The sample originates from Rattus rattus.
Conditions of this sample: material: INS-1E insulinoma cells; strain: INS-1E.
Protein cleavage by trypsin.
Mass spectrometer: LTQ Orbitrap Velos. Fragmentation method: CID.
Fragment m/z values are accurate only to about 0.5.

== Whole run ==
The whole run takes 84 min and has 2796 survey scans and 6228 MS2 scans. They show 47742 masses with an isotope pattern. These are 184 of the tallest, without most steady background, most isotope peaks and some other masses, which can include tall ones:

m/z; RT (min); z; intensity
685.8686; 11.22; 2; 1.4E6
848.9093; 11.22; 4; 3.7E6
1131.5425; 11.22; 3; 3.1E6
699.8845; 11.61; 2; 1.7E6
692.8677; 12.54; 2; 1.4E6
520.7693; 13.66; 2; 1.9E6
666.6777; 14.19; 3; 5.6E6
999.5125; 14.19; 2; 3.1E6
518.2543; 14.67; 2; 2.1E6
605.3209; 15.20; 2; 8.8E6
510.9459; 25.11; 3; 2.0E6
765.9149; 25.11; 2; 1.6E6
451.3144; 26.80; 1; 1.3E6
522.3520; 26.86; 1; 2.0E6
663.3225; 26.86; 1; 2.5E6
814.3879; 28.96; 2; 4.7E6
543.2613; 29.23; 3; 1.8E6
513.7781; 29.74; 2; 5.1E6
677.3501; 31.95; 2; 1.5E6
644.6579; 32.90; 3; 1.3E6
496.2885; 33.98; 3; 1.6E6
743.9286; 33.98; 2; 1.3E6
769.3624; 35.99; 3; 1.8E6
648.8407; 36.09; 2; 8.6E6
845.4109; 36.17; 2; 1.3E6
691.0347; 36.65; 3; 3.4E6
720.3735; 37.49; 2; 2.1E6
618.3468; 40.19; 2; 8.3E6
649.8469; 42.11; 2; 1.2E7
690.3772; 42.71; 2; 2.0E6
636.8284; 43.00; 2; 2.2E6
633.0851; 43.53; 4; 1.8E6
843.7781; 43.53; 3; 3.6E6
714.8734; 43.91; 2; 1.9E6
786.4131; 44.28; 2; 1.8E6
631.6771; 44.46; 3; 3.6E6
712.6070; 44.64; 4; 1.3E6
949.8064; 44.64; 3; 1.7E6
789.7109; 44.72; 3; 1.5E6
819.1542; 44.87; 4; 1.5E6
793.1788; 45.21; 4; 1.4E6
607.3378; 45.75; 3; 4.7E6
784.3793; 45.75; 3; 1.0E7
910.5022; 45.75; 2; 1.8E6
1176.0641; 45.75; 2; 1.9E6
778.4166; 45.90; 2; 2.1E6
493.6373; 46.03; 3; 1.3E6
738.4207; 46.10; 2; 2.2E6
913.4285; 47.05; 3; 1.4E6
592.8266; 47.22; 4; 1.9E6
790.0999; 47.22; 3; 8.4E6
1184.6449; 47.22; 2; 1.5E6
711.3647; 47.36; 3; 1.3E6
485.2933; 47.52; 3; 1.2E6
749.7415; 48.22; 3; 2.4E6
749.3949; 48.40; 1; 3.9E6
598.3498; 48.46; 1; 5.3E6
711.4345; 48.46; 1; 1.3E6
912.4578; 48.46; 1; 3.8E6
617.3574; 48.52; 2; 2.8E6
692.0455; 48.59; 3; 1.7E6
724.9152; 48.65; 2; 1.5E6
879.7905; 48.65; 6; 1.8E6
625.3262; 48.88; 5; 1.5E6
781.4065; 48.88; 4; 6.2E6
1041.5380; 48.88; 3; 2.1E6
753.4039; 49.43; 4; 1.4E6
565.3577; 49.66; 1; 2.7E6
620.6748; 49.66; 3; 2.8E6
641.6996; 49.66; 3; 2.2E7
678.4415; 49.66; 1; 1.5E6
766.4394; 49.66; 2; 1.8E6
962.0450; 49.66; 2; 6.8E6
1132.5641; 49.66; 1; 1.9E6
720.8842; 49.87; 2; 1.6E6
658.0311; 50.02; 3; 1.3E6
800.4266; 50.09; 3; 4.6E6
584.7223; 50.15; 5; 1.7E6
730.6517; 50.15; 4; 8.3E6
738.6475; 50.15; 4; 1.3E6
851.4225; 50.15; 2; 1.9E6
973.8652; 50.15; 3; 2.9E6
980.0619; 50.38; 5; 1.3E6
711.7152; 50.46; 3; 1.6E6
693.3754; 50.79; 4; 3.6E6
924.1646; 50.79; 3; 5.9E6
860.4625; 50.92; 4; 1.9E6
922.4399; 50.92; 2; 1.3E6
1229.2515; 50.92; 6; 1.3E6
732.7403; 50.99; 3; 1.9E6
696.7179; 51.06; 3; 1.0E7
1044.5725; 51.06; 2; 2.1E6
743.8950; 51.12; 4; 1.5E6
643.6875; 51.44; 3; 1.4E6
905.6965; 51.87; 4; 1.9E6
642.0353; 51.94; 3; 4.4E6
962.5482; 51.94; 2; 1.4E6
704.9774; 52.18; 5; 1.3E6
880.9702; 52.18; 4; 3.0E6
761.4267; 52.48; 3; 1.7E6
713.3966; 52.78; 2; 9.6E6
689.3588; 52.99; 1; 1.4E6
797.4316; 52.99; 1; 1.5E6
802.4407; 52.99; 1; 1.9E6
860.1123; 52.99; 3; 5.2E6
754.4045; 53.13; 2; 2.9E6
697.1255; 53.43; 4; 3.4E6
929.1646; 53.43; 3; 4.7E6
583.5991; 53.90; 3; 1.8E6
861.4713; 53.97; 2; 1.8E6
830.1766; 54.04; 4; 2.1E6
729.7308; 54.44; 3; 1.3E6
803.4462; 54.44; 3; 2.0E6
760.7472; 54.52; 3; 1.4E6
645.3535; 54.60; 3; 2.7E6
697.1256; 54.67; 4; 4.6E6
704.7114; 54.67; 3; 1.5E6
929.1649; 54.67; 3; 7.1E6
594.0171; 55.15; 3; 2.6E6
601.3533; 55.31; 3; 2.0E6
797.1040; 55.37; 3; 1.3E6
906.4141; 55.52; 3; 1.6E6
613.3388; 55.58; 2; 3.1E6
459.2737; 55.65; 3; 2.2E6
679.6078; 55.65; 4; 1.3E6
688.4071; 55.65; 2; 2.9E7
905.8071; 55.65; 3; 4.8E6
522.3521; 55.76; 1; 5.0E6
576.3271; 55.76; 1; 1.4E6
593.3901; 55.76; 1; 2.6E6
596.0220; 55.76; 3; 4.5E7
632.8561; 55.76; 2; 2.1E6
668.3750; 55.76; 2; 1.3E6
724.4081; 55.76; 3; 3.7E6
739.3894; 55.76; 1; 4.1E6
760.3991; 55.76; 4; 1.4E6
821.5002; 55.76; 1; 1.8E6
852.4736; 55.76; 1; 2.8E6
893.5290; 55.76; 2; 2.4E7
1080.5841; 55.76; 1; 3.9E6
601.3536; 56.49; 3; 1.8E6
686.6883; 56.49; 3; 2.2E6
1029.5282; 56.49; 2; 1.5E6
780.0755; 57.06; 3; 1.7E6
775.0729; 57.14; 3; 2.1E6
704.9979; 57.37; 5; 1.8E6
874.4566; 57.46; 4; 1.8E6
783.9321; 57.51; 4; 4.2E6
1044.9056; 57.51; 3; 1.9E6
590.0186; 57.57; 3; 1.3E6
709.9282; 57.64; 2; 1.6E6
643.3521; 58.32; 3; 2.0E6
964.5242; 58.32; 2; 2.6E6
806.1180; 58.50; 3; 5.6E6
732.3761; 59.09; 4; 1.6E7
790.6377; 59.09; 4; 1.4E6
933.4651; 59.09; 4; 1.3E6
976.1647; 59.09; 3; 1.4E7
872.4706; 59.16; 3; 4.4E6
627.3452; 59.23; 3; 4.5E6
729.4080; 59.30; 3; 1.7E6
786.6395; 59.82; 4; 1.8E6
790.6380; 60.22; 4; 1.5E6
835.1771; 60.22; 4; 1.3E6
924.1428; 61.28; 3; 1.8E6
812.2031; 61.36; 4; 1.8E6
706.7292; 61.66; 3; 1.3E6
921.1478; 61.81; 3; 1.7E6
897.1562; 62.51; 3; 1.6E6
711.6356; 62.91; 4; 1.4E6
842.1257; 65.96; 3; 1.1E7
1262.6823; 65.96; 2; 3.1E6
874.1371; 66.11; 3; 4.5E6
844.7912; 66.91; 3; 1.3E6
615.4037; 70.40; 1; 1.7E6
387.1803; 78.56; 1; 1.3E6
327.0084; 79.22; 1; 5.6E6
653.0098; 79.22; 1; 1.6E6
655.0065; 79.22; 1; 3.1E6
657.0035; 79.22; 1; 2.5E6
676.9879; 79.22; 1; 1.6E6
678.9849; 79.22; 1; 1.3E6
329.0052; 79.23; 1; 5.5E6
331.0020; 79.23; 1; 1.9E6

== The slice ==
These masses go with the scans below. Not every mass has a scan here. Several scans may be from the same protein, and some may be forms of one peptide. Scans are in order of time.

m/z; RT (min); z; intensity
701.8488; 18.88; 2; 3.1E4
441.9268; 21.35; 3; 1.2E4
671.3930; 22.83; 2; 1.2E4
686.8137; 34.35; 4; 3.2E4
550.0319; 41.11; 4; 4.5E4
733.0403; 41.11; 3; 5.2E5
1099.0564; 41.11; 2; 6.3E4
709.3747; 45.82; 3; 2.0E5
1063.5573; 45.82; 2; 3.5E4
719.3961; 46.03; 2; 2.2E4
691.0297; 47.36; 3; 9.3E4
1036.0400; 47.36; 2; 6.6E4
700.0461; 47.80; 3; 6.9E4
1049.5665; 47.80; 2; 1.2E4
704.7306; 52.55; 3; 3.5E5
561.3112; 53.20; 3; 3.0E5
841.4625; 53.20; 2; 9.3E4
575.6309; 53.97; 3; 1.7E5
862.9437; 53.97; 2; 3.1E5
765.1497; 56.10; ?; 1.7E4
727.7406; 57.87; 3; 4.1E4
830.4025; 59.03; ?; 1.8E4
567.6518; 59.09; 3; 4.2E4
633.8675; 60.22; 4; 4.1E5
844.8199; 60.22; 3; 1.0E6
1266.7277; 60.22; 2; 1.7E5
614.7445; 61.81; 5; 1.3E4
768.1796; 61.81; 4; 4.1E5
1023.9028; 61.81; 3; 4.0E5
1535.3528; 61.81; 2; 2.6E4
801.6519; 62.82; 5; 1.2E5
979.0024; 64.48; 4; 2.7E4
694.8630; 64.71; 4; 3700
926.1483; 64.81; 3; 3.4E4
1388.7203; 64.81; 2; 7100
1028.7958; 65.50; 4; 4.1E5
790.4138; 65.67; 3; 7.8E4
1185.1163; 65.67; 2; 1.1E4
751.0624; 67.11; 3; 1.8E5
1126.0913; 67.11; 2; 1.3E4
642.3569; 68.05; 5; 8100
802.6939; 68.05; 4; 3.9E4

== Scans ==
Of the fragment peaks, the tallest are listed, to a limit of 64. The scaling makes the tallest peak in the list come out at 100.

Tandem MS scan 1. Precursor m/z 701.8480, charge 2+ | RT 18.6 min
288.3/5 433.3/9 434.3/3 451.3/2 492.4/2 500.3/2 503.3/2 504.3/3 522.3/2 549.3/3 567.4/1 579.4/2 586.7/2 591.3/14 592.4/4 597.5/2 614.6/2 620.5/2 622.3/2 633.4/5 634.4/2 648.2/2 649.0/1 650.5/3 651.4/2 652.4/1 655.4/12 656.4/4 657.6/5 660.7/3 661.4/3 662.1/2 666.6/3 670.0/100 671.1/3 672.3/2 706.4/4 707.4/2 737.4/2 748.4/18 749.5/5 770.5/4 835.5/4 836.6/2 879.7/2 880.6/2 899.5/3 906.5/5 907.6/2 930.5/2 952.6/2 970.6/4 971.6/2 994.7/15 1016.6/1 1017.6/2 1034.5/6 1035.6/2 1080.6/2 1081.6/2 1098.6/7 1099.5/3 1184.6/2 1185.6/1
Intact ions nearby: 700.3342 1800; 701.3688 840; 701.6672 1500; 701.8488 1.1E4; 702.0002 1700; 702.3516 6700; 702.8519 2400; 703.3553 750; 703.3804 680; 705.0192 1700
Candidate: no confident match

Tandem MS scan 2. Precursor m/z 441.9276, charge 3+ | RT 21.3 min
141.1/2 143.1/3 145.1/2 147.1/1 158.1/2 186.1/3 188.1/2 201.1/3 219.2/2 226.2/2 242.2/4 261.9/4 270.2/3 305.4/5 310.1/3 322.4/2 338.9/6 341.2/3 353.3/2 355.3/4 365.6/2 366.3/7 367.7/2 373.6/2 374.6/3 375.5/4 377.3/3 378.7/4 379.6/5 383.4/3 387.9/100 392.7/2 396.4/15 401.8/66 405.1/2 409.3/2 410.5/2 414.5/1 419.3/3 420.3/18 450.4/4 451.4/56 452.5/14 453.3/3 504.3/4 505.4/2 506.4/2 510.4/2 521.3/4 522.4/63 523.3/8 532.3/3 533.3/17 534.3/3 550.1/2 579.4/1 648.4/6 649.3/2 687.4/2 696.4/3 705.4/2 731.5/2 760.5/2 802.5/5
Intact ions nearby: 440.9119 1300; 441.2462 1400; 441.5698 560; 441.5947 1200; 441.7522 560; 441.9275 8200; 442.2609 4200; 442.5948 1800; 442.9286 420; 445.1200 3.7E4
Candidate: [+304.2054]-DIDT[-18.0106]AAK[+304.2054]
ID confidence: 90%
Peak assignments: 451.4 is y1+; 226.2 is y1++; 522.4 is y2+; 338.9 is y4++; 396.4 is y5++; 420.3 is b1+; 533.3 is b2+; 648.4 is b3+; 366.3 is b4++; 802.5 is b5+; 401.8 is b5++; 452.5 is y1+ iso1; 523.3 is y2+ iso1; 534.3 is b2+ iso1; 649.3 is b3+ iso1

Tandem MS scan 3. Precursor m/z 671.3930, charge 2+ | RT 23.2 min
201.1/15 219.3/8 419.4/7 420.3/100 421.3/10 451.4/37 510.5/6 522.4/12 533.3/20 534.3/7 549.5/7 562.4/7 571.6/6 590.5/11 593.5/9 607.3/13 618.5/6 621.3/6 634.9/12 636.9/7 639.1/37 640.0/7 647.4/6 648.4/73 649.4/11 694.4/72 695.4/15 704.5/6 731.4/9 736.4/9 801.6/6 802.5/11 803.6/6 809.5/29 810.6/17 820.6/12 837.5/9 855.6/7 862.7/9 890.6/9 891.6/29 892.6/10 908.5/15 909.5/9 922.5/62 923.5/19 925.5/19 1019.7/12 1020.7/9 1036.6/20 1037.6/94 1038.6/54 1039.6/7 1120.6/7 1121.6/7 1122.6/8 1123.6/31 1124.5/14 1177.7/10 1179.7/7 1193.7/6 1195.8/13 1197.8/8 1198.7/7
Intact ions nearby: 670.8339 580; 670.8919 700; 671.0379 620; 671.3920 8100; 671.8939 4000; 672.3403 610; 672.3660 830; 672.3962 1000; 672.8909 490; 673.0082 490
Relative to scan 2, the neutral mass is about 18.01 Da heavier. Recurring here: scan 2's b1+, b2+, b3+, y1+ and y2+. Moved by the same mass: that scan's b5+ to 820.6.
Candidate: [+304.2054]-DIDTAAK[+304.2054]
ID confidence: 99%
Peak assignments: 451.4 is y1+; 522.4 is y2+; 593.5 is y3+; 694.4 is y4+; 809.5 is y5+; 922.5 is y6+; 420.3 is b1+; 533.3 is b2+; 648.4 is b3+; 820.6 is b5+; 891.6 is b6+; 731.4 is b4-H2O+; 802.5 is b5-H2O+; 421.3 is b1+ iso1; 534.3 is b2+ iso1; 649.4 is b3+ iso1; 695.4 is y4+ iso1; 803.6 is b5-H2O+ iso1; 810.6 is y5+ iso1; 892.6 is b6+ iso1; 923.5 is y6+ iso1

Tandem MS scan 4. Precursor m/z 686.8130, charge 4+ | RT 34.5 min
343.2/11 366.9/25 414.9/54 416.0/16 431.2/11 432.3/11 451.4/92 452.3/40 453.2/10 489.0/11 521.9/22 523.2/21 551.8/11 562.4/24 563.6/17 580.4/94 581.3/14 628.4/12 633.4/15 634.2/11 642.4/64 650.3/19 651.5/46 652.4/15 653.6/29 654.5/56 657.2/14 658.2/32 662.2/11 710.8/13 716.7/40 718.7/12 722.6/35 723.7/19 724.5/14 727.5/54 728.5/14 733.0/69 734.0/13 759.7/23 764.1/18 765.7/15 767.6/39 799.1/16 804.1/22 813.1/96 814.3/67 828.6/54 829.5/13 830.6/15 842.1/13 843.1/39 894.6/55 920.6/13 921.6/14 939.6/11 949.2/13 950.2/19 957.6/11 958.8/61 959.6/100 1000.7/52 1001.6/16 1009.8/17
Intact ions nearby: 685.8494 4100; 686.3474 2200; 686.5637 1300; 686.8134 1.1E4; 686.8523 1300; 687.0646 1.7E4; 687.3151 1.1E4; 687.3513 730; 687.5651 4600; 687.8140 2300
Candidate: [+304.2054]-TTRS[+79.9663]PDTSAYC[+57.0215]YETM[+15.9949]EK[+304.2054]
ID confidence: 80%
Lower-ranked matches: [+304.2054]-TT[+79.9663]RSPDTSAYC[+57.0215]YETM[+15.9949]EK[+304.2054] (5%); [+304.2054]-T[+79.9663]TRSPDTSAYC[+57.0215]YETM[+15.9949]EK[+304.2054] (5%)
The doubt is over which residue is modified.
Peak assignments for the leading candidate: 451.4 is y1+; 580.4 is y2+; 727.5 is y3+; 828.6 is y4+; 957.6 is y5+; 722.6 is y8++; 830.6 is b4+; 521.9 is b6++; 651.5 is b9++; 733.0 is b10++; 813.1 is b11++; 894.6 is b12++; 958.8 is b13++; 1009.8 is b14++; 562.4 is y2-H2O+; 366.9 is b4-H3PO4++; 764.1 is b11-H3PO4++; 581.3 is y2+ iso1; 728.5 is y3+ iso1

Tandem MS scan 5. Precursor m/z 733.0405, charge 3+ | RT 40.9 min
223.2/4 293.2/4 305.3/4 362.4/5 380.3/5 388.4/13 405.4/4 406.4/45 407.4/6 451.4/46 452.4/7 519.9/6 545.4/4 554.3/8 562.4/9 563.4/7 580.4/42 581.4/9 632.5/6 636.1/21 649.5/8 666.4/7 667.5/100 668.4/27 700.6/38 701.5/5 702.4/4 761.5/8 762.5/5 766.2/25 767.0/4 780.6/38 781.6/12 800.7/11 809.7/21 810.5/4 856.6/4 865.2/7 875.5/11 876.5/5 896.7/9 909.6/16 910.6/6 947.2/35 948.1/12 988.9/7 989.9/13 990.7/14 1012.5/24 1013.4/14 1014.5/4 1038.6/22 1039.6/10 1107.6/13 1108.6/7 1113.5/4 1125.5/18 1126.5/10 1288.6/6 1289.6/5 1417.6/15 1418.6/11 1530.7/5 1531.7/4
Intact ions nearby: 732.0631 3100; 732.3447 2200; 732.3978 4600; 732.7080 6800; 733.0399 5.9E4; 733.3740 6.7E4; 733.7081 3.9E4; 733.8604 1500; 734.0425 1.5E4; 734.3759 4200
Candidate: [+304.2054]-TPEEGGYSYEISEK[+304.2054]
ID confidence: 99%
Peak assignments: 451.4 is y1+; 580.4 is y2+; 667.5 is y3+; 780.6 is y4+; 909.6 is y5+; 896.7 is y13++; 406.4 is b1+; 632.5 is b3+; 761.5 is b4+; 875.5 is b6+; 1038.6 is b7+; 519.9 is b7++; 1125.5 is b8+; 1288.6 is b9+; 1417.6 is b10+; 1530.7 is b11+; 766.2 is b11++; 809.7 is b12++; 562.4 is y2-H2O+; 649.5 is y3-H2O+; 1107.6 is b8-H2O+; 554.3 is b8-H2O++; 636.1 is b9-H2O++; 700.6 is b10-H2O++; 800.7 is b12-H2O++; 407.4 is b1+ iso1; 452.4 is y1+ iso1; 581.4 is y2+ iso1; 668.4 is y3+ iso1; 781.6 is y4+ iso1; 876.5 is b6+ iso1; 910.6 is y5+ iso1; 1039.6 is b7+ iso1; 1108.6 is b8-H2O+ iso1; 1126.5 is b8+ iso1; 1289.6 is b9+ iso1; 1418.6 is b10+ iso1; 1531.7 is b11+ iso1

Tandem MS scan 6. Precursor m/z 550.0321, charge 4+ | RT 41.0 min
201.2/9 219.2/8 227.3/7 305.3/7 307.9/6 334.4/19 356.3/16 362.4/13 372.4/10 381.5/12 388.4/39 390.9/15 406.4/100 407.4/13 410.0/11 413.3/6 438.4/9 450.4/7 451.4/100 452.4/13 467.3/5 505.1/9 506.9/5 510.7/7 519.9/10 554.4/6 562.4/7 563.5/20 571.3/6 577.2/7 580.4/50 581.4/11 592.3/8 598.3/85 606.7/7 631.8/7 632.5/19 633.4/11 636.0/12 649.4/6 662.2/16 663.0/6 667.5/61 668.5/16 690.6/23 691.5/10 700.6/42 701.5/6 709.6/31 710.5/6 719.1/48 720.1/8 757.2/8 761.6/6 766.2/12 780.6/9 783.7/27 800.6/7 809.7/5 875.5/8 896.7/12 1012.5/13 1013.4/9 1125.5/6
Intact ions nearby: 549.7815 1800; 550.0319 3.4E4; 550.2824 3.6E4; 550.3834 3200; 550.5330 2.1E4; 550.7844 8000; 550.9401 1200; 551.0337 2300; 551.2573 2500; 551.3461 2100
Same neutral mass as scan 5, in a different charge state and at about the same time. Shared peaks include that scan's b8+, b11++, b12++, y1+, y2+, y3+, y4+ and y13++.
Candidate: [+304.2054]-TPEEGGYSYEISEK[+304.2054]
ID confidence: 99%
Peak assignments: 451.4 is y1+; 580.4 is y2+; 667.5 is y3+; 334.4 is y3++; 780.6 is y4+; 390.9 is y4++; 662.2 is y8++; 690.6 is y9++; 719.1 is y10++; 783.7 is y11++; 896.7 is y13++; 406.4 is b1+; 632.5 is b3+; 761.6 is b4+; 410.0 is b5++; 875.5 is b6+; 438.4 is b6++; 519.9 is b7++; 1125.5 is b8+; 709.6 is b10++; 766.2 is b11++; 809.7 is b12++; 562.4 is y2-H2O+; 649.4 is y3-H2O+; 554.4 is b8-H2O++; 636.0 is b9-H2O++; 700.6 is b10-H2O++; 757.2 is b11-H2O++; 563.5 is b8++ or y2-NH3+; 407.4 is b1+ iso1; 452.4 is y1+ iso1; 581.4 is y2+ iso1; 668.5 is y3+ iso1

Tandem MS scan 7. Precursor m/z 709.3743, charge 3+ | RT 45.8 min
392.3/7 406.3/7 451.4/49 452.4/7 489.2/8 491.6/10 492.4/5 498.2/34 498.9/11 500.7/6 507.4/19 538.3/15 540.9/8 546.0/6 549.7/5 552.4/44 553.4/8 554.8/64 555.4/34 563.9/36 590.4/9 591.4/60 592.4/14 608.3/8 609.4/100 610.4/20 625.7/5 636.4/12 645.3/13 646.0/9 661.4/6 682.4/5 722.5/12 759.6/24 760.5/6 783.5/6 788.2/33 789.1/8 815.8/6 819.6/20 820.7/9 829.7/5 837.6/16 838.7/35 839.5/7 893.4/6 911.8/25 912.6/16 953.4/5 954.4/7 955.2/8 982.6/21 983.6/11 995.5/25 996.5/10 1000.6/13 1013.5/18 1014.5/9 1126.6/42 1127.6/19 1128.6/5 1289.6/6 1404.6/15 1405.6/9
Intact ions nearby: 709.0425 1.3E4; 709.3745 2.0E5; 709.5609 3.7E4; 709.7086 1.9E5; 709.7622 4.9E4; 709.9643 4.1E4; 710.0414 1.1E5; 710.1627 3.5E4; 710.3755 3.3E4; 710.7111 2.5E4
Candidate: [+304.2054]-TTEM[+15.9949]ETIYDLGTK[+304.2054]
ID confidence: 99%
Peak assignments: 451.4 is y1+; 552.4 is y2+; 609.4 is y3+; 722.5 is y4+; 837.6 is y5+; 1000.6 is y6+; 500.7 is y6++; 406.3 is b1+; 636.4 is b3+; 783.5 is b4+; 392.3 is b4++; 1013.5 is b6+; 1126.6 is b7+; 563.9 is b7++; 1289.6 is b8+; 645.3 is b8++; 1404.6 is b9+; 759.6 is b10++; 788.2 is b11++; 838.7 is b12++; 591.4 is y3-H2O+; 819.6 is y5-H2O+; 982.6 is y6-H2O+; 995.5 is b6-H2O+; 498.2 is b6-H2O++; 554.8 is b7-H2O++; 829.7 is b12-H2O++; 507.4 is b2+ or b6++; 452.4 is y1+ iso1; 553.4 is y2+ iso1; 610.4 is y3+ iso1; 820.7 is y5-H2O+ iso1; 983.6 is y6-H2O+ iso1; 996.5 is b6-H2O+ iso1; 1014.5 is b6+ iso1; 1127.6 is b7+ iso1; 1405.6 is b9+ iso1

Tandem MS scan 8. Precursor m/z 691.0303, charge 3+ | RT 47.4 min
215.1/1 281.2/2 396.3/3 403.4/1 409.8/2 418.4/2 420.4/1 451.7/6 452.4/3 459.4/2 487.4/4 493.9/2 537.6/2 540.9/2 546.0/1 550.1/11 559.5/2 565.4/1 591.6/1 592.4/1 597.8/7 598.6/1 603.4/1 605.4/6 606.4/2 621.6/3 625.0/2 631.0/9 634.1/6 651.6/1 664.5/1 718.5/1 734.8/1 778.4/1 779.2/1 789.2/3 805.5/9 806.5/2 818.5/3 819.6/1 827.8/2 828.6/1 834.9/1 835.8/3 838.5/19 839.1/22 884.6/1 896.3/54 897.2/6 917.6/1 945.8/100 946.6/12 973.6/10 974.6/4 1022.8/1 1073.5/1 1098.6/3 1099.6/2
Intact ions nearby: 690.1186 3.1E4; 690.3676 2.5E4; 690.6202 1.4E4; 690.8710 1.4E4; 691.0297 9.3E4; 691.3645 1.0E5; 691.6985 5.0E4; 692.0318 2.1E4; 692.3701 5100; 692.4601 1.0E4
Candidate: [+304.2054]-LGQSDPAPLQHQVDVY
ID confidence: 99%
Peak assignments: 281.2 is y2+; 396.3 is y3+; 1098.6 is y9+; 550.1 is y9++; 634.1 is y11++; 418.4 is b1+; 805.5 is b5+; 973.6 is b7+; 487.4 is b7++; 789.2 is b12++; 838.5 is b13++; 896.3 is b14++; 945.8 is b15++; 605.4 is y5-H2O+; 625.0 is y11-H2O++; 818.5 is y15-H2O++; 606.4 is y5-H2O+ iso1; 806.5 is b5+ iso1; 974.6 is b7+ iso1; 1099.6 is y9+ iso1

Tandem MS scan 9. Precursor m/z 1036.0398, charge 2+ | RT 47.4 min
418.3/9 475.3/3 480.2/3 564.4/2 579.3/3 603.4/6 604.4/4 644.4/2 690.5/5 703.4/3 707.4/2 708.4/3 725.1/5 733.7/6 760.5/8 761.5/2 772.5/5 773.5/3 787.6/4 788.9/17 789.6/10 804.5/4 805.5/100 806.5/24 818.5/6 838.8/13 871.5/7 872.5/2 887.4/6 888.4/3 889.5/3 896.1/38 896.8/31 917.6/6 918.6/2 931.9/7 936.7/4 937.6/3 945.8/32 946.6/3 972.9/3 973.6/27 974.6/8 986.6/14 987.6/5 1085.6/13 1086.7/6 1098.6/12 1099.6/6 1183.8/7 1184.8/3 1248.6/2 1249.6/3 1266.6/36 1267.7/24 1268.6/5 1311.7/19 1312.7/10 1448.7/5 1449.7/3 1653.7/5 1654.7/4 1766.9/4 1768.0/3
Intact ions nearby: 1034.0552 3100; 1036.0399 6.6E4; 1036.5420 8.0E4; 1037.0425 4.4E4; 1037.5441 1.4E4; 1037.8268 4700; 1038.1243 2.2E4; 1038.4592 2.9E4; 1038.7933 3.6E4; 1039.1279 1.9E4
The same neutral mass as scan 8, at another charge and at about the same time. Recurring here: that scan's b1+, b5+, b7+, b12++, b13++, b14++, b15++ and y9+.
Candidate: [+304.2054]-LGQSDPAPLQHQVDVY
ID confidence: 99%
Peak assignments: 760.5 is y6+; 1098.6 is y9+; 1266.6 is y11+; 418.3 is b1+; 475.3 is b2+; 603.4 is b3+; 690.5 is b4+; 805.5 is b5+; 973.6 is b7+; 1183.8 is b9+; 1311.7 is b10+; 1448.7 is b11+; 788.9 is b12++; 838.8 is b13++; 896.1 is b14++; 945.8 is b15++; 871.5 is y7-NH3+; 1249.6 is y11-NH3+; 818.5 is y15-H2O++; 787.6 is b5-H2O+; 761.5 is y6+ iso1; 806.5 is b5+ iso1; 872.5 is y7-NH3+ iso1; 974.6 is b7+ iso1; 1099.6 is y9+ iso1; 1184.8 is b9+ iso1; 1267.7 is y11+ iso1; 1312.7 is b10+ iso1; 1449.7 is b11+ iso1

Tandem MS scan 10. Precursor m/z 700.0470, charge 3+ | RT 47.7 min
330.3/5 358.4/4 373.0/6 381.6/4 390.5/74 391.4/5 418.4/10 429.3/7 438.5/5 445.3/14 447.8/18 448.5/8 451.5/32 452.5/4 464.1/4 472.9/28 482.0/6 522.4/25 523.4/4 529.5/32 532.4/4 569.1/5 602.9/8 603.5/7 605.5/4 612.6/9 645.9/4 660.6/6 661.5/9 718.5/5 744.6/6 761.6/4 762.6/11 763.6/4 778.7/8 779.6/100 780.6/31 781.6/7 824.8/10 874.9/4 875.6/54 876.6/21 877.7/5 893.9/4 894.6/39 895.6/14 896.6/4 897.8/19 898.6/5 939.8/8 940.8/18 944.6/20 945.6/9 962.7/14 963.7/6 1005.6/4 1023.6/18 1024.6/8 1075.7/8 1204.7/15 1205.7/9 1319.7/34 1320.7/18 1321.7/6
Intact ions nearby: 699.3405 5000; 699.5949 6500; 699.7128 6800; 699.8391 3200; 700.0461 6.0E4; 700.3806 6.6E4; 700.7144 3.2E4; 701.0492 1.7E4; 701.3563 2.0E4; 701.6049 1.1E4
Candidate: [+304.2054]-INETISLEDPC[+57.0215]AK[+304.2054]
ID confidence: 99%
Peak assignments: 451.5 is y1+; 522.4 is y2+; 779.6 is y4+; 894.6 is y5+; 447.8 is y5++; 1023.6 is y6+; 569.1 is y7++; 612.6 is y8++; 418.4 is b1+; 532.4 is b2+; 661.5 is b3+; 762.6 is b4+; 875.6 is b5+; 962.7 is b6+; 482.0 is b6++; 1075.7 is b7+; 1204.7 is b8+; 1319.7 is b9+; 824.8 is b12++; 761.6 is y4-H2O+; 1005.6 is y6-H2O+; 744.6 is b4-H2O+; 944.6 is b6-H2O+; 472.9 is b6-H2O++; 529.5 is b7-H2O++; 390.5 is a1+; 452.5 is y1+ iso1; 523.4 is y2+ iso1; 763.6 is b4+ iso1; 780.6 is y4+ iso1; 876.6 is b5+ iso1; 895.6 is y5+ iso1; 945.6 is b6-H2O+ iso1; 963.7 is b6+ iso1; 1024.6 is y6+ iso1; 1205.7 is b8+ iso1; 1320.7 is b9+ iso1

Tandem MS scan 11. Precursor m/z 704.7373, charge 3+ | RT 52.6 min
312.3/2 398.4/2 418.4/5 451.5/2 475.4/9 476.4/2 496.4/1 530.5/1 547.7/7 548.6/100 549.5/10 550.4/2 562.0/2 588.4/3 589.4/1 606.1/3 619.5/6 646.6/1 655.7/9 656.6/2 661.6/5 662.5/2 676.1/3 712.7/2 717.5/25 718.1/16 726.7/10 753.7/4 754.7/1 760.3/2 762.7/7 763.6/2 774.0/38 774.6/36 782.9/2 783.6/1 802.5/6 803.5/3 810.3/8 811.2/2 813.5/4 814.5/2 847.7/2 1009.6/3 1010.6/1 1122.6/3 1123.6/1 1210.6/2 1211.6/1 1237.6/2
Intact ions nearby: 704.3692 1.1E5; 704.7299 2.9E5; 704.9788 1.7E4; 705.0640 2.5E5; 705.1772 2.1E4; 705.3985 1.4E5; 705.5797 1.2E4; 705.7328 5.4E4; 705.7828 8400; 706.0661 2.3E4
Candidate: [+304.2054]-ITGC[+57.0215]DSAIDLTLPK[+304.2054]
ID confidence: 75%
Lower-ranked matches: something unlisted (25%)
Peak assignments: 451.5 is y1+; 548.6 is y2+; 661.6 is y3+; 762.7 is y4+; 418.4 is b1+; 1009.6 is b7+; 1122.6 is b8+; 562.0 is b8++; 619.5 is b9++; 676.1 is b10++; 726.7 is b11++; 717.5 is b11-H2O++; 774.0 is b12-H2O++; 549.5 is y2+ iso1; 662.5 is y3+ iso1; 763.6 is y4+ iso1; 1010.6 is b7+ iso1; 1123.6 is b8+ iso1

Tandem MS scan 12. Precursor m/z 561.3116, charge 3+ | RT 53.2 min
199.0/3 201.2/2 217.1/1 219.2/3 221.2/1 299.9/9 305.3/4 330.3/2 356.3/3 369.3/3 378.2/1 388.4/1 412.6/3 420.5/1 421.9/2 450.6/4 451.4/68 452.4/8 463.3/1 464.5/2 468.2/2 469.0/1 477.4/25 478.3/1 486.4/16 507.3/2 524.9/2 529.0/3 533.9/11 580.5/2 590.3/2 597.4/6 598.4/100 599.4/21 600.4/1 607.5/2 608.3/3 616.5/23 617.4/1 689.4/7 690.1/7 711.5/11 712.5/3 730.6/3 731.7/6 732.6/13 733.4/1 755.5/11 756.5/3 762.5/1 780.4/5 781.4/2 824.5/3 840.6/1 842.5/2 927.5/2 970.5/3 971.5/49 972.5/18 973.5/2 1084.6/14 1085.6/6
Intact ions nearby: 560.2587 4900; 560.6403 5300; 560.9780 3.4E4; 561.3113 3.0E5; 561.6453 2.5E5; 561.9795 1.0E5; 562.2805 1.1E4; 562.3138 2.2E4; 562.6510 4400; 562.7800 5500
Candidate: [+304.2054]-N[+0.9840]STFSELFK[+304.2054]
ID confidence: 98%
Peak assignments: 451.4 is y1+; 598.4 is y2+; 299.9 is y2++; 711.5 is y3+; 356.3 is y3++; 927.5 is y5+; 464.5 is y5++; 507.3 is b2+; 608.3 is b3+; 755.5 is b4+; 842.5 is b5+; 421.9 is b5++; 971.5 is b6+; 486.4 is b6++; 1084.6 is b7+; 616.5 is b8++; 529.0 is y6-H2O++; 369.3 is b4-H2O++; 824.5 is b5-H2O+; 477.4 is b6-H2O++; 533.9 is b7-H2O++; 607.5 is b8-H2O++; 452.4 is y1+ iso1; 599.4 is y2+ iso1; 712.5 is y3+ iso1; 756.5 is b4+ iso1; 972.5 is b6+ iso1; 1085.6 is b7+ iso1

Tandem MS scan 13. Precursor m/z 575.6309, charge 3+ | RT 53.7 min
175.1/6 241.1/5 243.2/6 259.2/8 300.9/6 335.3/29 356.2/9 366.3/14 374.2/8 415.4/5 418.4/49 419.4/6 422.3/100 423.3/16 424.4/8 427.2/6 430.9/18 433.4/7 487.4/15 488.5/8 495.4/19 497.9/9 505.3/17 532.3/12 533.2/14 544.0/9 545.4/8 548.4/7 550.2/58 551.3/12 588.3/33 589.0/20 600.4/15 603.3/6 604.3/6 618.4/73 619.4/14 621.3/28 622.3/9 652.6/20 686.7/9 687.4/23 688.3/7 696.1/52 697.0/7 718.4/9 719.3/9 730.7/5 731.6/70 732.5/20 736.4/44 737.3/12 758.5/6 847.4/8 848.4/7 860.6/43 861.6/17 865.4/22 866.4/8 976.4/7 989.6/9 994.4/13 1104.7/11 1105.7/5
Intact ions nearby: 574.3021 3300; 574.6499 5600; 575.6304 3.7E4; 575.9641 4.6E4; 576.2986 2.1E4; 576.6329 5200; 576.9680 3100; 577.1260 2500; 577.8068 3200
Candidate: [+304.2054]-LSLLEEDAQSC[+57.0215]R
ID confidence: 99%
Peak assignments: 175.1 is y1+; 335.3 is y2+; 422.3 is y3+; 550.2 is y4+; 621.3 is y5+; 736.4 is y6+; 865.4 is y7+; 433.4 is y7++; 994.4 is y8+; 497.9 is y8++; 418.4 is b1+; 505.3 is b2+; 618.4 is b3+; 731.6 is b4+; 860.6 is b5+; 430.9 is b5++; 989.6 is b6+; 495.4 is b6++; 1104.7 is b7+; 588.3 is b8++; 652.6 is b9++; 696.1 is b10++; 532.3 is y4-H2O+; 533.2 is y4-NH3+; 603.3 is y5-H2O+; 604.3 is y5-NH3+; 718.4 is y6-H2O+; 847.4 is y7-H2O+; 976.4 is y8-H2O+; 545.4 is y9-H2O++; 487.4 is b2-H2O+; 544.0 is b7-H2O++; 419.4 is b1+ iso1; 423.3 is y3+ iso1; 551.3 is y4+ iso1; 619.4 is b3+ iso1; 622.3 is y5+ iso1; 732.5 is b4+ iso1; 737.3 is y6+ iso1; 861.6 is b5+ iso1; 866.4 is y7+ iso1; 1105.7 is b7+ iso1

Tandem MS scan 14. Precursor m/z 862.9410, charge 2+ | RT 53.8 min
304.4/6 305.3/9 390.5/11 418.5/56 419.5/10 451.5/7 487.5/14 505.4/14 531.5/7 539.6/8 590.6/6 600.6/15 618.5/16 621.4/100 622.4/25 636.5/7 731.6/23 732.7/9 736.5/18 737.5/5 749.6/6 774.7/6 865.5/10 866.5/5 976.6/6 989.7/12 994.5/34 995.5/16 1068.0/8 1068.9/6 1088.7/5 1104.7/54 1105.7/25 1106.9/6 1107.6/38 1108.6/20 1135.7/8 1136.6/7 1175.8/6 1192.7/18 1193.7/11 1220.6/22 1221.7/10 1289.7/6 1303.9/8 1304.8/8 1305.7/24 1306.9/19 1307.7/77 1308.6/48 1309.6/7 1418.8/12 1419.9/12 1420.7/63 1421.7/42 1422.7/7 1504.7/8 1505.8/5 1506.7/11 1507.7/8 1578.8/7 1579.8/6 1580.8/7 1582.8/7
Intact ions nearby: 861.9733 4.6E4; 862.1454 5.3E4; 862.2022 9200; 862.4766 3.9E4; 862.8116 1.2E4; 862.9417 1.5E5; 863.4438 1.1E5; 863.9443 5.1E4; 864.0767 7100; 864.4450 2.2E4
The same neutral mass as scan 13, at another charge and at about the same time. Shared peaks include that scan's b3+, b4+, b6+, b7+, y5+, y6+, y7+ and y8+.
Candidate: [+304.2054]-LSLLEEDAQSC[+57.0215]R
ID confidence: 99%
Peak assignments: 621.4 is y5+; 736.5 is y6+; 865.5 is y7+; 994.5 is y8+; 1107.6 is y9+; 1220.6 is y10+; 1307.7 is y11+; 418.5 is b1+; 505.4 is b2+; 618.5 is b3+; 731.6 is b4+; 989.7 is b6+; 1104.7 is b7+; 1175.8 is b8+; 1303.9 is b9+; 976.6 is y8-H2O+; 1289.7 is y11-H2O+; 487.5 is b2-H2O+; 600.6 is b3-H2O+; 390.5 is a1+; 590.6 is a3+; 419.5 is b1+ iso1; 622.4 is y5+ iso1; 732.7 is b4+ iso1; 737.5 is y6+ iso1; 866.5 is y7+ iso1; 995.5 is y8+ iso1; 1105.7 is b7+ iso1; 1108.6 is y9+ iso1; 1221.7 is y10+ iso1; 1304.8 is b9+ iso1; 1308.6 is y11+ iso1

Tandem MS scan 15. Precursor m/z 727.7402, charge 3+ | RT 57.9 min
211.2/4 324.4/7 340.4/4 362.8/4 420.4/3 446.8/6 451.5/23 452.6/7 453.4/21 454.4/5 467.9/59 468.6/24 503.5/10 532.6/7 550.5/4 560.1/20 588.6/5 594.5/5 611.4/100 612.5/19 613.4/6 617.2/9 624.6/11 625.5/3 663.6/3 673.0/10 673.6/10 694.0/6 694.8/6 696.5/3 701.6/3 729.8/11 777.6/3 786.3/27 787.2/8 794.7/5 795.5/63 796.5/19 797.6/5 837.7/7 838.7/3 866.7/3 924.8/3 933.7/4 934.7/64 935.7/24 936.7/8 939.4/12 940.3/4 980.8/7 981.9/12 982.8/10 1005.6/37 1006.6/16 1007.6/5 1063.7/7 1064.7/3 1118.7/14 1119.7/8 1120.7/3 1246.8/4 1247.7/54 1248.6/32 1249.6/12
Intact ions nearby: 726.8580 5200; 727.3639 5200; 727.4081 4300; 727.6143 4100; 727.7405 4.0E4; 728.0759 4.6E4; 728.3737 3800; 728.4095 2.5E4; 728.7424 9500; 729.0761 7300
Candidate: [+304.2054]-M[+15.9949]EDVPLLEPLIC[+57.0215]K[+304.2054]
ID confidence: 99%
Peak assignments: 451.5 is y1+; 611.4 is y2+; 362.8 is y3++; 837.7 is y4+; 934.7 is y5+; 467.9 is y5++; 1063.7 is y6+; 532.6 is y6++; 694.0 is y9++; 696.5 is b3+; 795.5 is b4+; 1005.6 is b6+; 503.5 is b6++; 1118.7 is b7+; 560.1 is b7++; 1247.7 is b8+; 624.6 is b8++; 673.0 is b9++; 729.8 is b10++; 786.3 is b11++; 594.5 is y2-NH3+; 452.6 is y1+ iso1; 612.5 is y2+ iso1; 796.5 is b4+ iso1; 838.7 is y4+ iso1; 935.7 is y5+ iso1; 1006.6 is b6+ iso1; 1064.7 is y6+ iso1; 1119.7 is b7+ iso1; 1248.6 is b8+ iso1

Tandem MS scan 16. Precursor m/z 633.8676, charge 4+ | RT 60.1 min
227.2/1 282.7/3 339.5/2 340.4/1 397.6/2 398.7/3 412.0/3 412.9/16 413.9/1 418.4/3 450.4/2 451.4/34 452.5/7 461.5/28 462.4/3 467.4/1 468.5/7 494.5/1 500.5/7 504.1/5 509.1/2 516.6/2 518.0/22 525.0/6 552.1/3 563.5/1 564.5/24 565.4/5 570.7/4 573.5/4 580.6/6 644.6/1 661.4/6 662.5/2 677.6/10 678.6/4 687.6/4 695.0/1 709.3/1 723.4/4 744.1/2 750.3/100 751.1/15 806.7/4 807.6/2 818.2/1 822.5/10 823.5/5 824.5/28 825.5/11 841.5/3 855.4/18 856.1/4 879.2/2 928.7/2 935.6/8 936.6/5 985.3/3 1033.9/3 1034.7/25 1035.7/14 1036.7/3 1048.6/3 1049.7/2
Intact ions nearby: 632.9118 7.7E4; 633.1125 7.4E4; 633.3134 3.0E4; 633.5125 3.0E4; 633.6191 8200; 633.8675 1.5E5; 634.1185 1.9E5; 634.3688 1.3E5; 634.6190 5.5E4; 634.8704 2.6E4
Candidate: [+304.2054]-LENYPIPELGPNDVLLK[+304.2054]
ID confidence: 99%
Peak assignments: 451.4 is y1+; 564.5 is y2+; 282.7 is y2++; 677.6 is y3+; 580.6 is y8++; 750.3 is y11++; 806.7 is y12++; 855.4 is y13++; 418.4 is b1+; 661.4 is b3+; 824.5 is b4+; 412.9 is b4++; 461.5 is b5++; 1034.7 is b6+; 518.0 is b6++; 687.6 is b9++; 879.2 is b13++; 452.5 is y1+ iso1; 565.4 is y2+ iso1; 662.5 is b3+ iso1; 825.5 is b4+ iso1; 1035.7 is b6+ iso1

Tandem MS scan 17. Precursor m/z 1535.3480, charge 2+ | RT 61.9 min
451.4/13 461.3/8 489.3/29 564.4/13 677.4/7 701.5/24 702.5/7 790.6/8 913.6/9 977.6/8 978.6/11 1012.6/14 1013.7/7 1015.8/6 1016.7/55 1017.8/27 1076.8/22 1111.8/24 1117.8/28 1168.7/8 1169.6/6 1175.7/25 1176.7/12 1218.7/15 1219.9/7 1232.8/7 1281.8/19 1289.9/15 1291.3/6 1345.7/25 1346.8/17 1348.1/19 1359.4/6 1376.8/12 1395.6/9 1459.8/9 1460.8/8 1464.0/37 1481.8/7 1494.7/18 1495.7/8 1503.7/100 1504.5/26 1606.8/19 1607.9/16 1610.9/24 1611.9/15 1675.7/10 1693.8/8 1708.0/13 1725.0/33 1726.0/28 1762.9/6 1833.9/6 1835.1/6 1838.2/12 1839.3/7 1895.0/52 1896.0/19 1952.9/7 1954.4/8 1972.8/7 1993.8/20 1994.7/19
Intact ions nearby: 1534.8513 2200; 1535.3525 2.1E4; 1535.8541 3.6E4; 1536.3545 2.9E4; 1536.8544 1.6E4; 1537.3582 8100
Candidate: [+304.2054]-ALPDM[+15.9949]EVVGLNFSSATTPELLLK[+304.2054]
ID confidence: 99%
Peak assignments: 451.4 is y1+; 564.4 is y2+; 677.4 is y3+; 790.6 is y4+; 1016.7 is y6+; 1117.8 is y7+; 1218.7 is y8+; 1289.9 is y9+; 1376.8 is y10+; 1464.0 is y11+; 1610.9 is y12+; 1725.0 is y13+; 1838.2 is y14+; 1895.0 is y15+; 1111.8 is y18++; 1291.3 is y21++; 1348.1 is y22++; 489.3 is b2+; 701.5 is b4+; 977.6 is b6+; 1076.8 is b7+; 1175.7 is b8+; 1232.8 is b9+; 1345.7 is b10+; 1459.8 is b11+; 1606.8 is b12+; 1693.8 is b13+; 1952.9 is b16+; 1708.0 is y13-NH3+; 1762.9 is b14-H2O+; 1833.9 is b15-H2O+; 461.3 is a2+; 702.5 is b4+ iso1; 1017.8 is y6+ iso1; 1176.7 is b8+ iso1; 1346.8 is b10+ iso1; 1460.8 is b11+ iso1; 1607.9 is b12+ iso1; 1611.9 is y12+ iso1; 1726.0 is y13+ iso1; 1839.3 is y14+ iso1; 1896.0 is y15+ iso1

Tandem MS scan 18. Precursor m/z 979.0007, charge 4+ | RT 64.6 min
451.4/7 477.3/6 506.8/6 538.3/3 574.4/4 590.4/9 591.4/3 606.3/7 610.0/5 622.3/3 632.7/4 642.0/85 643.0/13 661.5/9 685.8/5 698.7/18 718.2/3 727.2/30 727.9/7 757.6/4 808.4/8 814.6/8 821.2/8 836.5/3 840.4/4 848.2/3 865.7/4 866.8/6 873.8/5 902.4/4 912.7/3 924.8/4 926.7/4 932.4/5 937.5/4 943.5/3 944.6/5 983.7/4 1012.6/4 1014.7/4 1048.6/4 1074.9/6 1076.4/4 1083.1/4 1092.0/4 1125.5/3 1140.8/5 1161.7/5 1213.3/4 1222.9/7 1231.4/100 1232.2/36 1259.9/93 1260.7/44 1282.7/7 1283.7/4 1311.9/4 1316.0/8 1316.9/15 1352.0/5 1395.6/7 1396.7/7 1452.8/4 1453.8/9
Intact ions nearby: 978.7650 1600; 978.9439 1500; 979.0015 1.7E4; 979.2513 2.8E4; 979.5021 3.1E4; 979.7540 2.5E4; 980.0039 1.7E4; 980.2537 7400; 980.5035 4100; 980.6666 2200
Candidate: [+304.2054]-TAIAM[+31.9898]GMAQALGPDTPFTAIAGSEIFSLEM[+15.9949]SK[+304.2054]
ID confidence: 45%
Lower-ranked matches: [+304.2054]-TAIAMGM[+31.9898]AQALGPDTPFTAIAGSEIFSLEM[+15.9949]SK[+304.2054] (40%)
The doubt is over which residue is modified.
Peak assignments for the leading candidate: 451.4 is y1+; 538.3 is y2+; 814.6 is y4+; 1161.7 is y7+; 1231.4 is y20++; 1259.9 is y21++; 477.3 is b2+; 590.4 is b3+; 661.5 is b4+; 1012.6 is b7+; 1282.7 is b10+; 642.0 is b10++; 698.7 is b11++; 1452.8 is b12+; 727.2 is b12++; 591.4 is b3+ iso1; 1283.7 is b10+ iso1

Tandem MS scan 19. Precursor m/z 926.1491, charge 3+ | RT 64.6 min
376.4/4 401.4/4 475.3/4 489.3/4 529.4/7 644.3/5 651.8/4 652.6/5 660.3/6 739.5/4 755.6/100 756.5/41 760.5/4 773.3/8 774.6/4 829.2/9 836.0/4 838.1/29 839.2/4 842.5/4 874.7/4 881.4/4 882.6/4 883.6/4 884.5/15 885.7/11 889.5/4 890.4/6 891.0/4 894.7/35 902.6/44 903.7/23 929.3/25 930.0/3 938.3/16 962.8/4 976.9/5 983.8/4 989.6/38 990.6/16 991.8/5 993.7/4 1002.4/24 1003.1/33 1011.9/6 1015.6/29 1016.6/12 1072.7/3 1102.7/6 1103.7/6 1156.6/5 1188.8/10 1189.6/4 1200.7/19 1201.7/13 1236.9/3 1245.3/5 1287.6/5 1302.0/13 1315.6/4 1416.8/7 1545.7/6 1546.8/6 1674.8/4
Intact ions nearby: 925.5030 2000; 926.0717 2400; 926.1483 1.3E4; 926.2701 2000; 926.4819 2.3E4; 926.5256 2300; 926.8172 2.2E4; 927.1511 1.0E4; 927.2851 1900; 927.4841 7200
Candidate: [+304.2054]-ALYSYIGQSEEELSFPEGALIR
ID confidence: 99%
Peak assignments: 401.4 is y3+; 529.4 is y5+; 755.6 is y7+; 989.6 is y9+; 1102.7 is y10+; 881.4 is y16++; 376.4 is b1+; 489.3 is b2+; 652.6 is b3+; 739.5 is b4+; 1015.6 is b6+; 1072.7 is b7+; 1200.7 is b8+; 1287.6 is b9+; 1416.8 is b10+; 1545.7 is b11+; 773.3 is b11++; 1674.8 is b12+; 838.1 is b12++; 894.7 is b13++; 1188.8 is b19++; 1245.3 is b20++; 1302.0 is b21++; 829.2 is b12-H2O++; 1002.4 is b15-H2O++; 884.5 is b5-H2O+ or y8-H2O+; 902.6 is y8+ or b5+; 929.3 is y17-H2O++ or b14-H2O++; 938.3 is y17++ or b14++; 756.5 is y7+ iso1; 990.6 is y9+ iso1; 1016.6 is b6+ iso1; 1201.7 is b8+ iso1; 1546.8 is b11+ iso1

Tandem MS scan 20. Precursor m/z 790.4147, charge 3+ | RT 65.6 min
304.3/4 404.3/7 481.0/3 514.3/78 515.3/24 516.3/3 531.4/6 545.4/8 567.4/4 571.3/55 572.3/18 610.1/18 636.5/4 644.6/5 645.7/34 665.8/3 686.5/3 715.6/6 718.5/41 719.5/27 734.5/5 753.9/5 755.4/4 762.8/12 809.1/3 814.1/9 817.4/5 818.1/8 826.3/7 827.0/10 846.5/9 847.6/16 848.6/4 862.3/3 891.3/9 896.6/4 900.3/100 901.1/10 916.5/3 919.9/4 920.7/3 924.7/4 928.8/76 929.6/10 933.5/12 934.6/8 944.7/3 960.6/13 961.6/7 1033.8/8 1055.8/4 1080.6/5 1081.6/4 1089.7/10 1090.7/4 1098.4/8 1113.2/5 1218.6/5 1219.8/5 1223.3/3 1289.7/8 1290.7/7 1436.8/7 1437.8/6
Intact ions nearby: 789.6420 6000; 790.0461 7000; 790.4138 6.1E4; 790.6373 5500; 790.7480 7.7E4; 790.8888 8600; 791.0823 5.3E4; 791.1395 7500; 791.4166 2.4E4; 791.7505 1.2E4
Candidate: [+304.2054]-VSNELLEEAFSQFGPIER
ID confidence: 99%
Peak assignments: 304.3 is y2+; 514.3 is y4+; 571.3 is y5+; 718.5 is y6+; 846.5 is y7+; 933.5 is y8+; 1080.6 is y9+; 404.3 is b1+; 734.5 is b4+; 847.6 is b5+; 960.6 is b6+; 1089.7 is b7+; 1218.6 is b8+; 610.1 is b8++; 1289.7 is b9+; 645.7 is b9++; 1436.8 is b10+; 762.8 is b11++; 900.3 is b13++; 928.8 is b14++; 1033.8 is b16++; 916.5 is y8-NH3+; 636.5 is b9-H2O++; 817.4 is b12-H2O++; 515.3 is y4+ iso1; 572.3 is y5+ iso1; 848.6 is b5+ iso1; 934.6 is y8+ iso1; 961.6 is b6+ iso1; 1090.7 is b7+ iso1; 1290.7 is b9+ iso1; 1437.8 is b10+ iso1

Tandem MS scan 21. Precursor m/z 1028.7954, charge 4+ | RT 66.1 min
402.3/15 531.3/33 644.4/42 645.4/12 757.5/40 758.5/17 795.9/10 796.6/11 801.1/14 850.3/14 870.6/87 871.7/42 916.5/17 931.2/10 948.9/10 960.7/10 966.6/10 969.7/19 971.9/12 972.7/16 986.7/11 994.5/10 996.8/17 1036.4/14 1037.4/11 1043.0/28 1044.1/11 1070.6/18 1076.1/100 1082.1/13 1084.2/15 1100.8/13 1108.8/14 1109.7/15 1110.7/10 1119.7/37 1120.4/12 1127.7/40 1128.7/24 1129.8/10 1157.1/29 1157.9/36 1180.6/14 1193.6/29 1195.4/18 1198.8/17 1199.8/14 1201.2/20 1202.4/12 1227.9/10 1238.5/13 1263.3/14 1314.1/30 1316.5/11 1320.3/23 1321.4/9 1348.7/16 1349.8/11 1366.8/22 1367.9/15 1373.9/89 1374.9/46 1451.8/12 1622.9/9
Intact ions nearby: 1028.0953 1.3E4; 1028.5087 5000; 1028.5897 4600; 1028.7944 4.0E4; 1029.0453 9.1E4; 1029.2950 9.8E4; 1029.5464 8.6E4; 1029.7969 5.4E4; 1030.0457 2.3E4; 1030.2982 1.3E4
Candidate: unidentified

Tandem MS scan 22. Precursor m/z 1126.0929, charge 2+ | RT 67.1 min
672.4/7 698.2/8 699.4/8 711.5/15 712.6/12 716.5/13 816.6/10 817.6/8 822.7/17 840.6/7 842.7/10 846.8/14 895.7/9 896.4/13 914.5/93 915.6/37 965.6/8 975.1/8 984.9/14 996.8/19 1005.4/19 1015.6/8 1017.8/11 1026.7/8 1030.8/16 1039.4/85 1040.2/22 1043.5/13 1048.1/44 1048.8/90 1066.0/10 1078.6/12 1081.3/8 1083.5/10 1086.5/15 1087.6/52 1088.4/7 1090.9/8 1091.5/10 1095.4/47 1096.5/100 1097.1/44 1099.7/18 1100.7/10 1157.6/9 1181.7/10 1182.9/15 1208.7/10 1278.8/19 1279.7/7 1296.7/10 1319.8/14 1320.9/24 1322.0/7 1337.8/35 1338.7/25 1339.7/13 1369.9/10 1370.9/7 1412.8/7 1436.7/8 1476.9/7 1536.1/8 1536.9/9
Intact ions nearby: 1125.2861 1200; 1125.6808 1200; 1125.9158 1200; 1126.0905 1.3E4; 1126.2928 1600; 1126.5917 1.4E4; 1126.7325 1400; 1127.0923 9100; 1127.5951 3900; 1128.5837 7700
Candidate: [+42.0106]-AEAVERTDELVREYLLFR
ID confidence: 99%
Peak assignments: 711.5 is y5+; 840.6 is y6+; 1095.4 is y8+; 1208.7 is y9+; 1337.8 is y10+; 698.2 is b6+; 914.5 is b8+; 1043.5 is b9+; 965.6 is b16++; 1039.4 is b17++; 1078.6 is y8-NH3+; 1319.8 is y10-H2O+; 1536.9 is y12-NH3+; 896.4 is b8-H2O+; 1015.6 is a9+; 915.6 is b8+ iso1; 1338.7 is y10+ iso1

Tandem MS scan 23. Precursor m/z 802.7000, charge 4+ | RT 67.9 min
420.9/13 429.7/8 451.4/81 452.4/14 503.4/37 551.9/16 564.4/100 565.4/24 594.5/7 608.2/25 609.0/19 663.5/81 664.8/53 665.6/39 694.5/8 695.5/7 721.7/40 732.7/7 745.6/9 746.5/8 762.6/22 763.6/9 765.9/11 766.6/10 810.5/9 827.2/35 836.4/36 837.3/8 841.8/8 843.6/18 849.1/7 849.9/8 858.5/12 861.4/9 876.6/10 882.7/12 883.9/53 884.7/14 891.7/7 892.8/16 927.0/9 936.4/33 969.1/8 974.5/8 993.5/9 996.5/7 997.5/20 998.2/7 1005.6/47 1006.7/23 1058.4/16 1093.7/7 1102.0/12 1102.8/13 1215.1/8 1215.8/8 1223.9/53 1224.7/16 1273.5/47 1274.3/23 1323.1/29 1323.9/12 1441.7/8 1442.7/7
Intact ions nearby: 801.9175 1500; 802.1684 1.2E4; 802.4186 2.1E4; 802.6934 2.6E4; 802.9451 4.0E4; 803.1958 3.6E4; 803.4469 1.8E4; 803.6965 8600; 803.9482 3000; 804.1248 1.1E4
Candidate: [+304.2054]-HTDSLFPILLQTLSDESDEVVLK[+304.2054]
ID confidence: 90%
Peak assignments: 451.4 is y1+; 564.4 is y2+; 663.5 is y3+; 762.6 is y4+; 891.7 is y5+; 1006.7 is y6+; 1093.7 is y7+; 883.9 is y13++; 997.5 is y15++; 858.5 is b5+; 429.7 is b5++; 1005.6 is b6+; 503.4 is b6++; 551.9 is b7++; 1215.8 is b8+; 721.7 is b10++; 836.4 is b12++; 892.8 is b13++; 936.4 is b14++; 993.5 is b15++; 1058.4 is b16++; 1223.9 is b19++; 1273.5 is b20++; 1323.1 is b21++; 827.2 is b12-H2O++; 1102.0 is b17++ or y17++; 452.4 is y1+ iso1; 565.4 is y2+ iso1; 763.6 is y4+ iso1

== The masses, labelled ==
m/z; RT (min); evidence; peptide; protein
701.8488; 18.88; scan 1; unknown; -
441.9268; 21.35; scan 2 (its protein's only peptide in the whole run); [+304.2054]-DIDT[-18.0106]AAK[+304.2054]; Atp5mc1 (or a close relative) (rests on one peptide)
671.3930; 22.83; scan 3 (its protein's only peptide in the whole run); [+304.2054]-DIDTAAK[+304.2054]; Atp5mc1 (or a close relative) (rests on one peptide)
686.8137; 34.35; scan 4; [+304.2054]-TTRS[+79.9663]PDTSAYC[+57.0215]YETM[+15.9949]EK[+304.2054] (site uncertain); Map1b
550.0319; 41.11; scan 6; [+304.2054]-TPEEGGYSYEISEK[+304.2054]; Map1b
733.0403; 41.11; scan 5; [+304.2054]-TPEEGGYSYEISEK[+304.2054]; Map1b
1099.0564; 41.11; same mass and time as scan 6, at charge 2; [+304.2054]-TPEEGGYSYEISEK[+304.2054]; Map1b
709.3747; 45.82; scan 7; [+304.2054]-TTEM[+15.9949]ETIYDLGTK[+304.2054]; Ruvbl2
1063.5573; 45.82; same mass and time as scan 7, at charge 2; [+304.2054]-TTEM[+15.9949]ETIYDLGTK[+304.2054]; Ruvbl2
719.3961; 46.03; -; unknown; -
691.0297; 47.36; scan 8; [+304.2054]-LGQSDPAPLQHQVDVY; Tkt
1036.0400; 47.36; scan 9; [+304.2054]-LGQSDPAPLQHQVDVY; Tkt
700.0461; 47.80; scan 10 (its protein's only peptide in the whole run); [+304.2054]-INETISLEDPC[+57.0215]AK[+304.2054]; Ranbp6 (rests on one peptide)
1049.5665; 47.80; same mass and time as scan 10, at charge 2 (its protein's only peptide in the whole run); [+304.2054]-INETISLEDPC[+57.0215]AK[+304.2054]; Ranbp6 (rests on one peptide)
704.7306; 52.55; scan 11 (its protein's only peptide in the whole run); [+304.2054]-ITGC[+57.0215]DSAIDLTLPK[+304.2054] (uncertain); Scfd2, if the peptide is right (rests on one peptide)
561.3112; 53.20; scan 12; [+304.2054]-N[+0.9840]STFSELFK[+304.2054]; Tkt
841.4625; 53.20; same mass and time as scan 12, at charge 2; [+304.2054]-N[+0.9840]STFSELFK[+304.2054]; Tkt
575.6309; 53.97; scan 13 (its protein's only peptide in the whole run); [+304.2054]-LSLLEEDAQSC[+57.0215]R; Mms19 (rests on one peptide)
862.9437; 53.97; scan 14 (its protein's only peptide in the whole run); [+304.2054]-LSLLEEDAQSC[+57.0215]R; Mms19 (rests on one peptide)
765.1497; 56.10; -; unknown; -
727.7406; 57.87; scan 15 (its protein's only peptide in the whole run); [+304.2054]-M[+15.9949]EDVPLLEPLIC[+57.0215]K[+304.2054]; Wdr20 (rests on one peptide)
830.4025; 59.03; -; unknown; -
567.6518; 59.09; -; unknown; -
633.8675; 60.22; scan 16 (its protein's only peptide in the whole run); [+304.2054]-LENYPIPELGPNDVLLK[+304.2054]; Sord (rests on one peptide)
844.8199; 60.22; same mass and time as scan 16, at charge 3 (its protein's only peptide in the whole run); [+304.2054]-LENYPIPELGPNDVLLK[+304.2054]; Sord (rests on one peptide)
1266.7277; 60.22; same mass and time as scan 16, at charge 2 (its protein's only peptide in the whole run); [+304.2054]-LENYPIPELGPNDVLLK[+304.2054]; Sord (rests on one peptide)
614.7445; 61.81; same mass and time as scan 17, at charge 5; [+304.2054]-ALPDM[+15.9949]EVVGLNFSSATTPELLLK[+304.2054]; Dync1h1
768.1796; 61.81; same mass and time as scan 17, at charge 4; [+304.2054]-ALPDM[+15.9949]EVVGLNFSSATTPELLLK[+304.2054]; Dync1h1
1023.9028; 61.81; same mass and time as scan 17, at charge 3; [+304.2054]-ALPDM[+15.9949]EVVGLNFSSATTPELLLK[+304.2054]; Dync1h1
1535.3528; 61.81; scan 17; [+304.2054]-ALPDM[+15.9949]EVVGLNFSSATTPELLLK[+304.2054]; Dync1h1
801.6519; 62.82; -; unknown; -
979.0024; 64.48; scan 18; [+304.2054]-TAIAM[+31.9898]GMAQALGPDTPFTAIAGSEIFSLEM[+15.9949]SK[+304.2054] (site uncertain); Ruvbl2
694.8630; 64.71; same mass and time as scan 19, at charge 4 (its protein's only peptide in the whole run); [+304.2054]-ALYSYIGQSEEELSFPEGALIR; Fchsd1 (rests on one peptide)
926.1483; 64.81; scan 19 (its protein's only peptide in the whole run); [+304.2054]-ALYSYIGQSEEELSFPEGALIR; Fchsd1 (rests on one peptide)
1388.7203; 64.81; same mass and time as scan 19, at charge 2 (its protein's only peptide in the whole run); [+304.2054]-ALYSYIGQSEEELSFPEGALIR; Fchsd1 (rests on one peptide)
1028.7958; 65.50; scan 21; unknown; -
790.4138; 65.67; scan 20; [+304.2054]-VSNELLEEAFSQFGPIER; Sfpq
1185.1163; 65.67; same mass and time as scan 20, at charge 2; [+304.2054]-VSNELLEEAFSQFGPIER; Sfpq
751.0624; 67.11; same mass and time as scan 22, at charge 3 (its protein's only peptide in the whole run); [+42.0106]-AEAVERTDELVREYLLFR; Wdr91 (rests on one peptide)
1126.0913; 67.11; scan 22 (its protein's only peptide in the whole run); [+42.0106]-AEAVERTDELVREYLLFR; Wdr91 (rests on one peptide)
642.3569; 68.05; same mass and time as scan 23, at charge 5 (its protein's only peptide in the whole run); [+304.2054]-HTDSLFPILLQTLSDESDEVVLK[+304.2054]; Vac14 (rests on one peptide)
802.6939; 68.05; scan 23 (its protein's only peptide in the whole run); [+304.2054]-HTDSLFPILLQTLSDESDEVVLK[+304.2054]; Vac14 (rests on one peptide)

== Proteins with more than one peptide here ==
- Scans 4, 5 and 6: 2 peptides of Microtubule-associated protein 1B (Map1b, P15205, Rattus norvegicus). These scans cover residues 1942-1955 and 2024-2040 of its 2461 residues.
- Scans 7 and 18: 2 peptides of RuvB-like helicase (Ruvbl2, A0A8I6AAZ0, Rattus norvegicus). These scans cover residues 81-112 and 162-174 of its 476 residues.
- Scans 8, 9 and 12: 2 peptides of Transketolase (Tkt, P50137, Rattus norvegicus). These scans cover residues 187-202 and 344-352 of its 623 residues.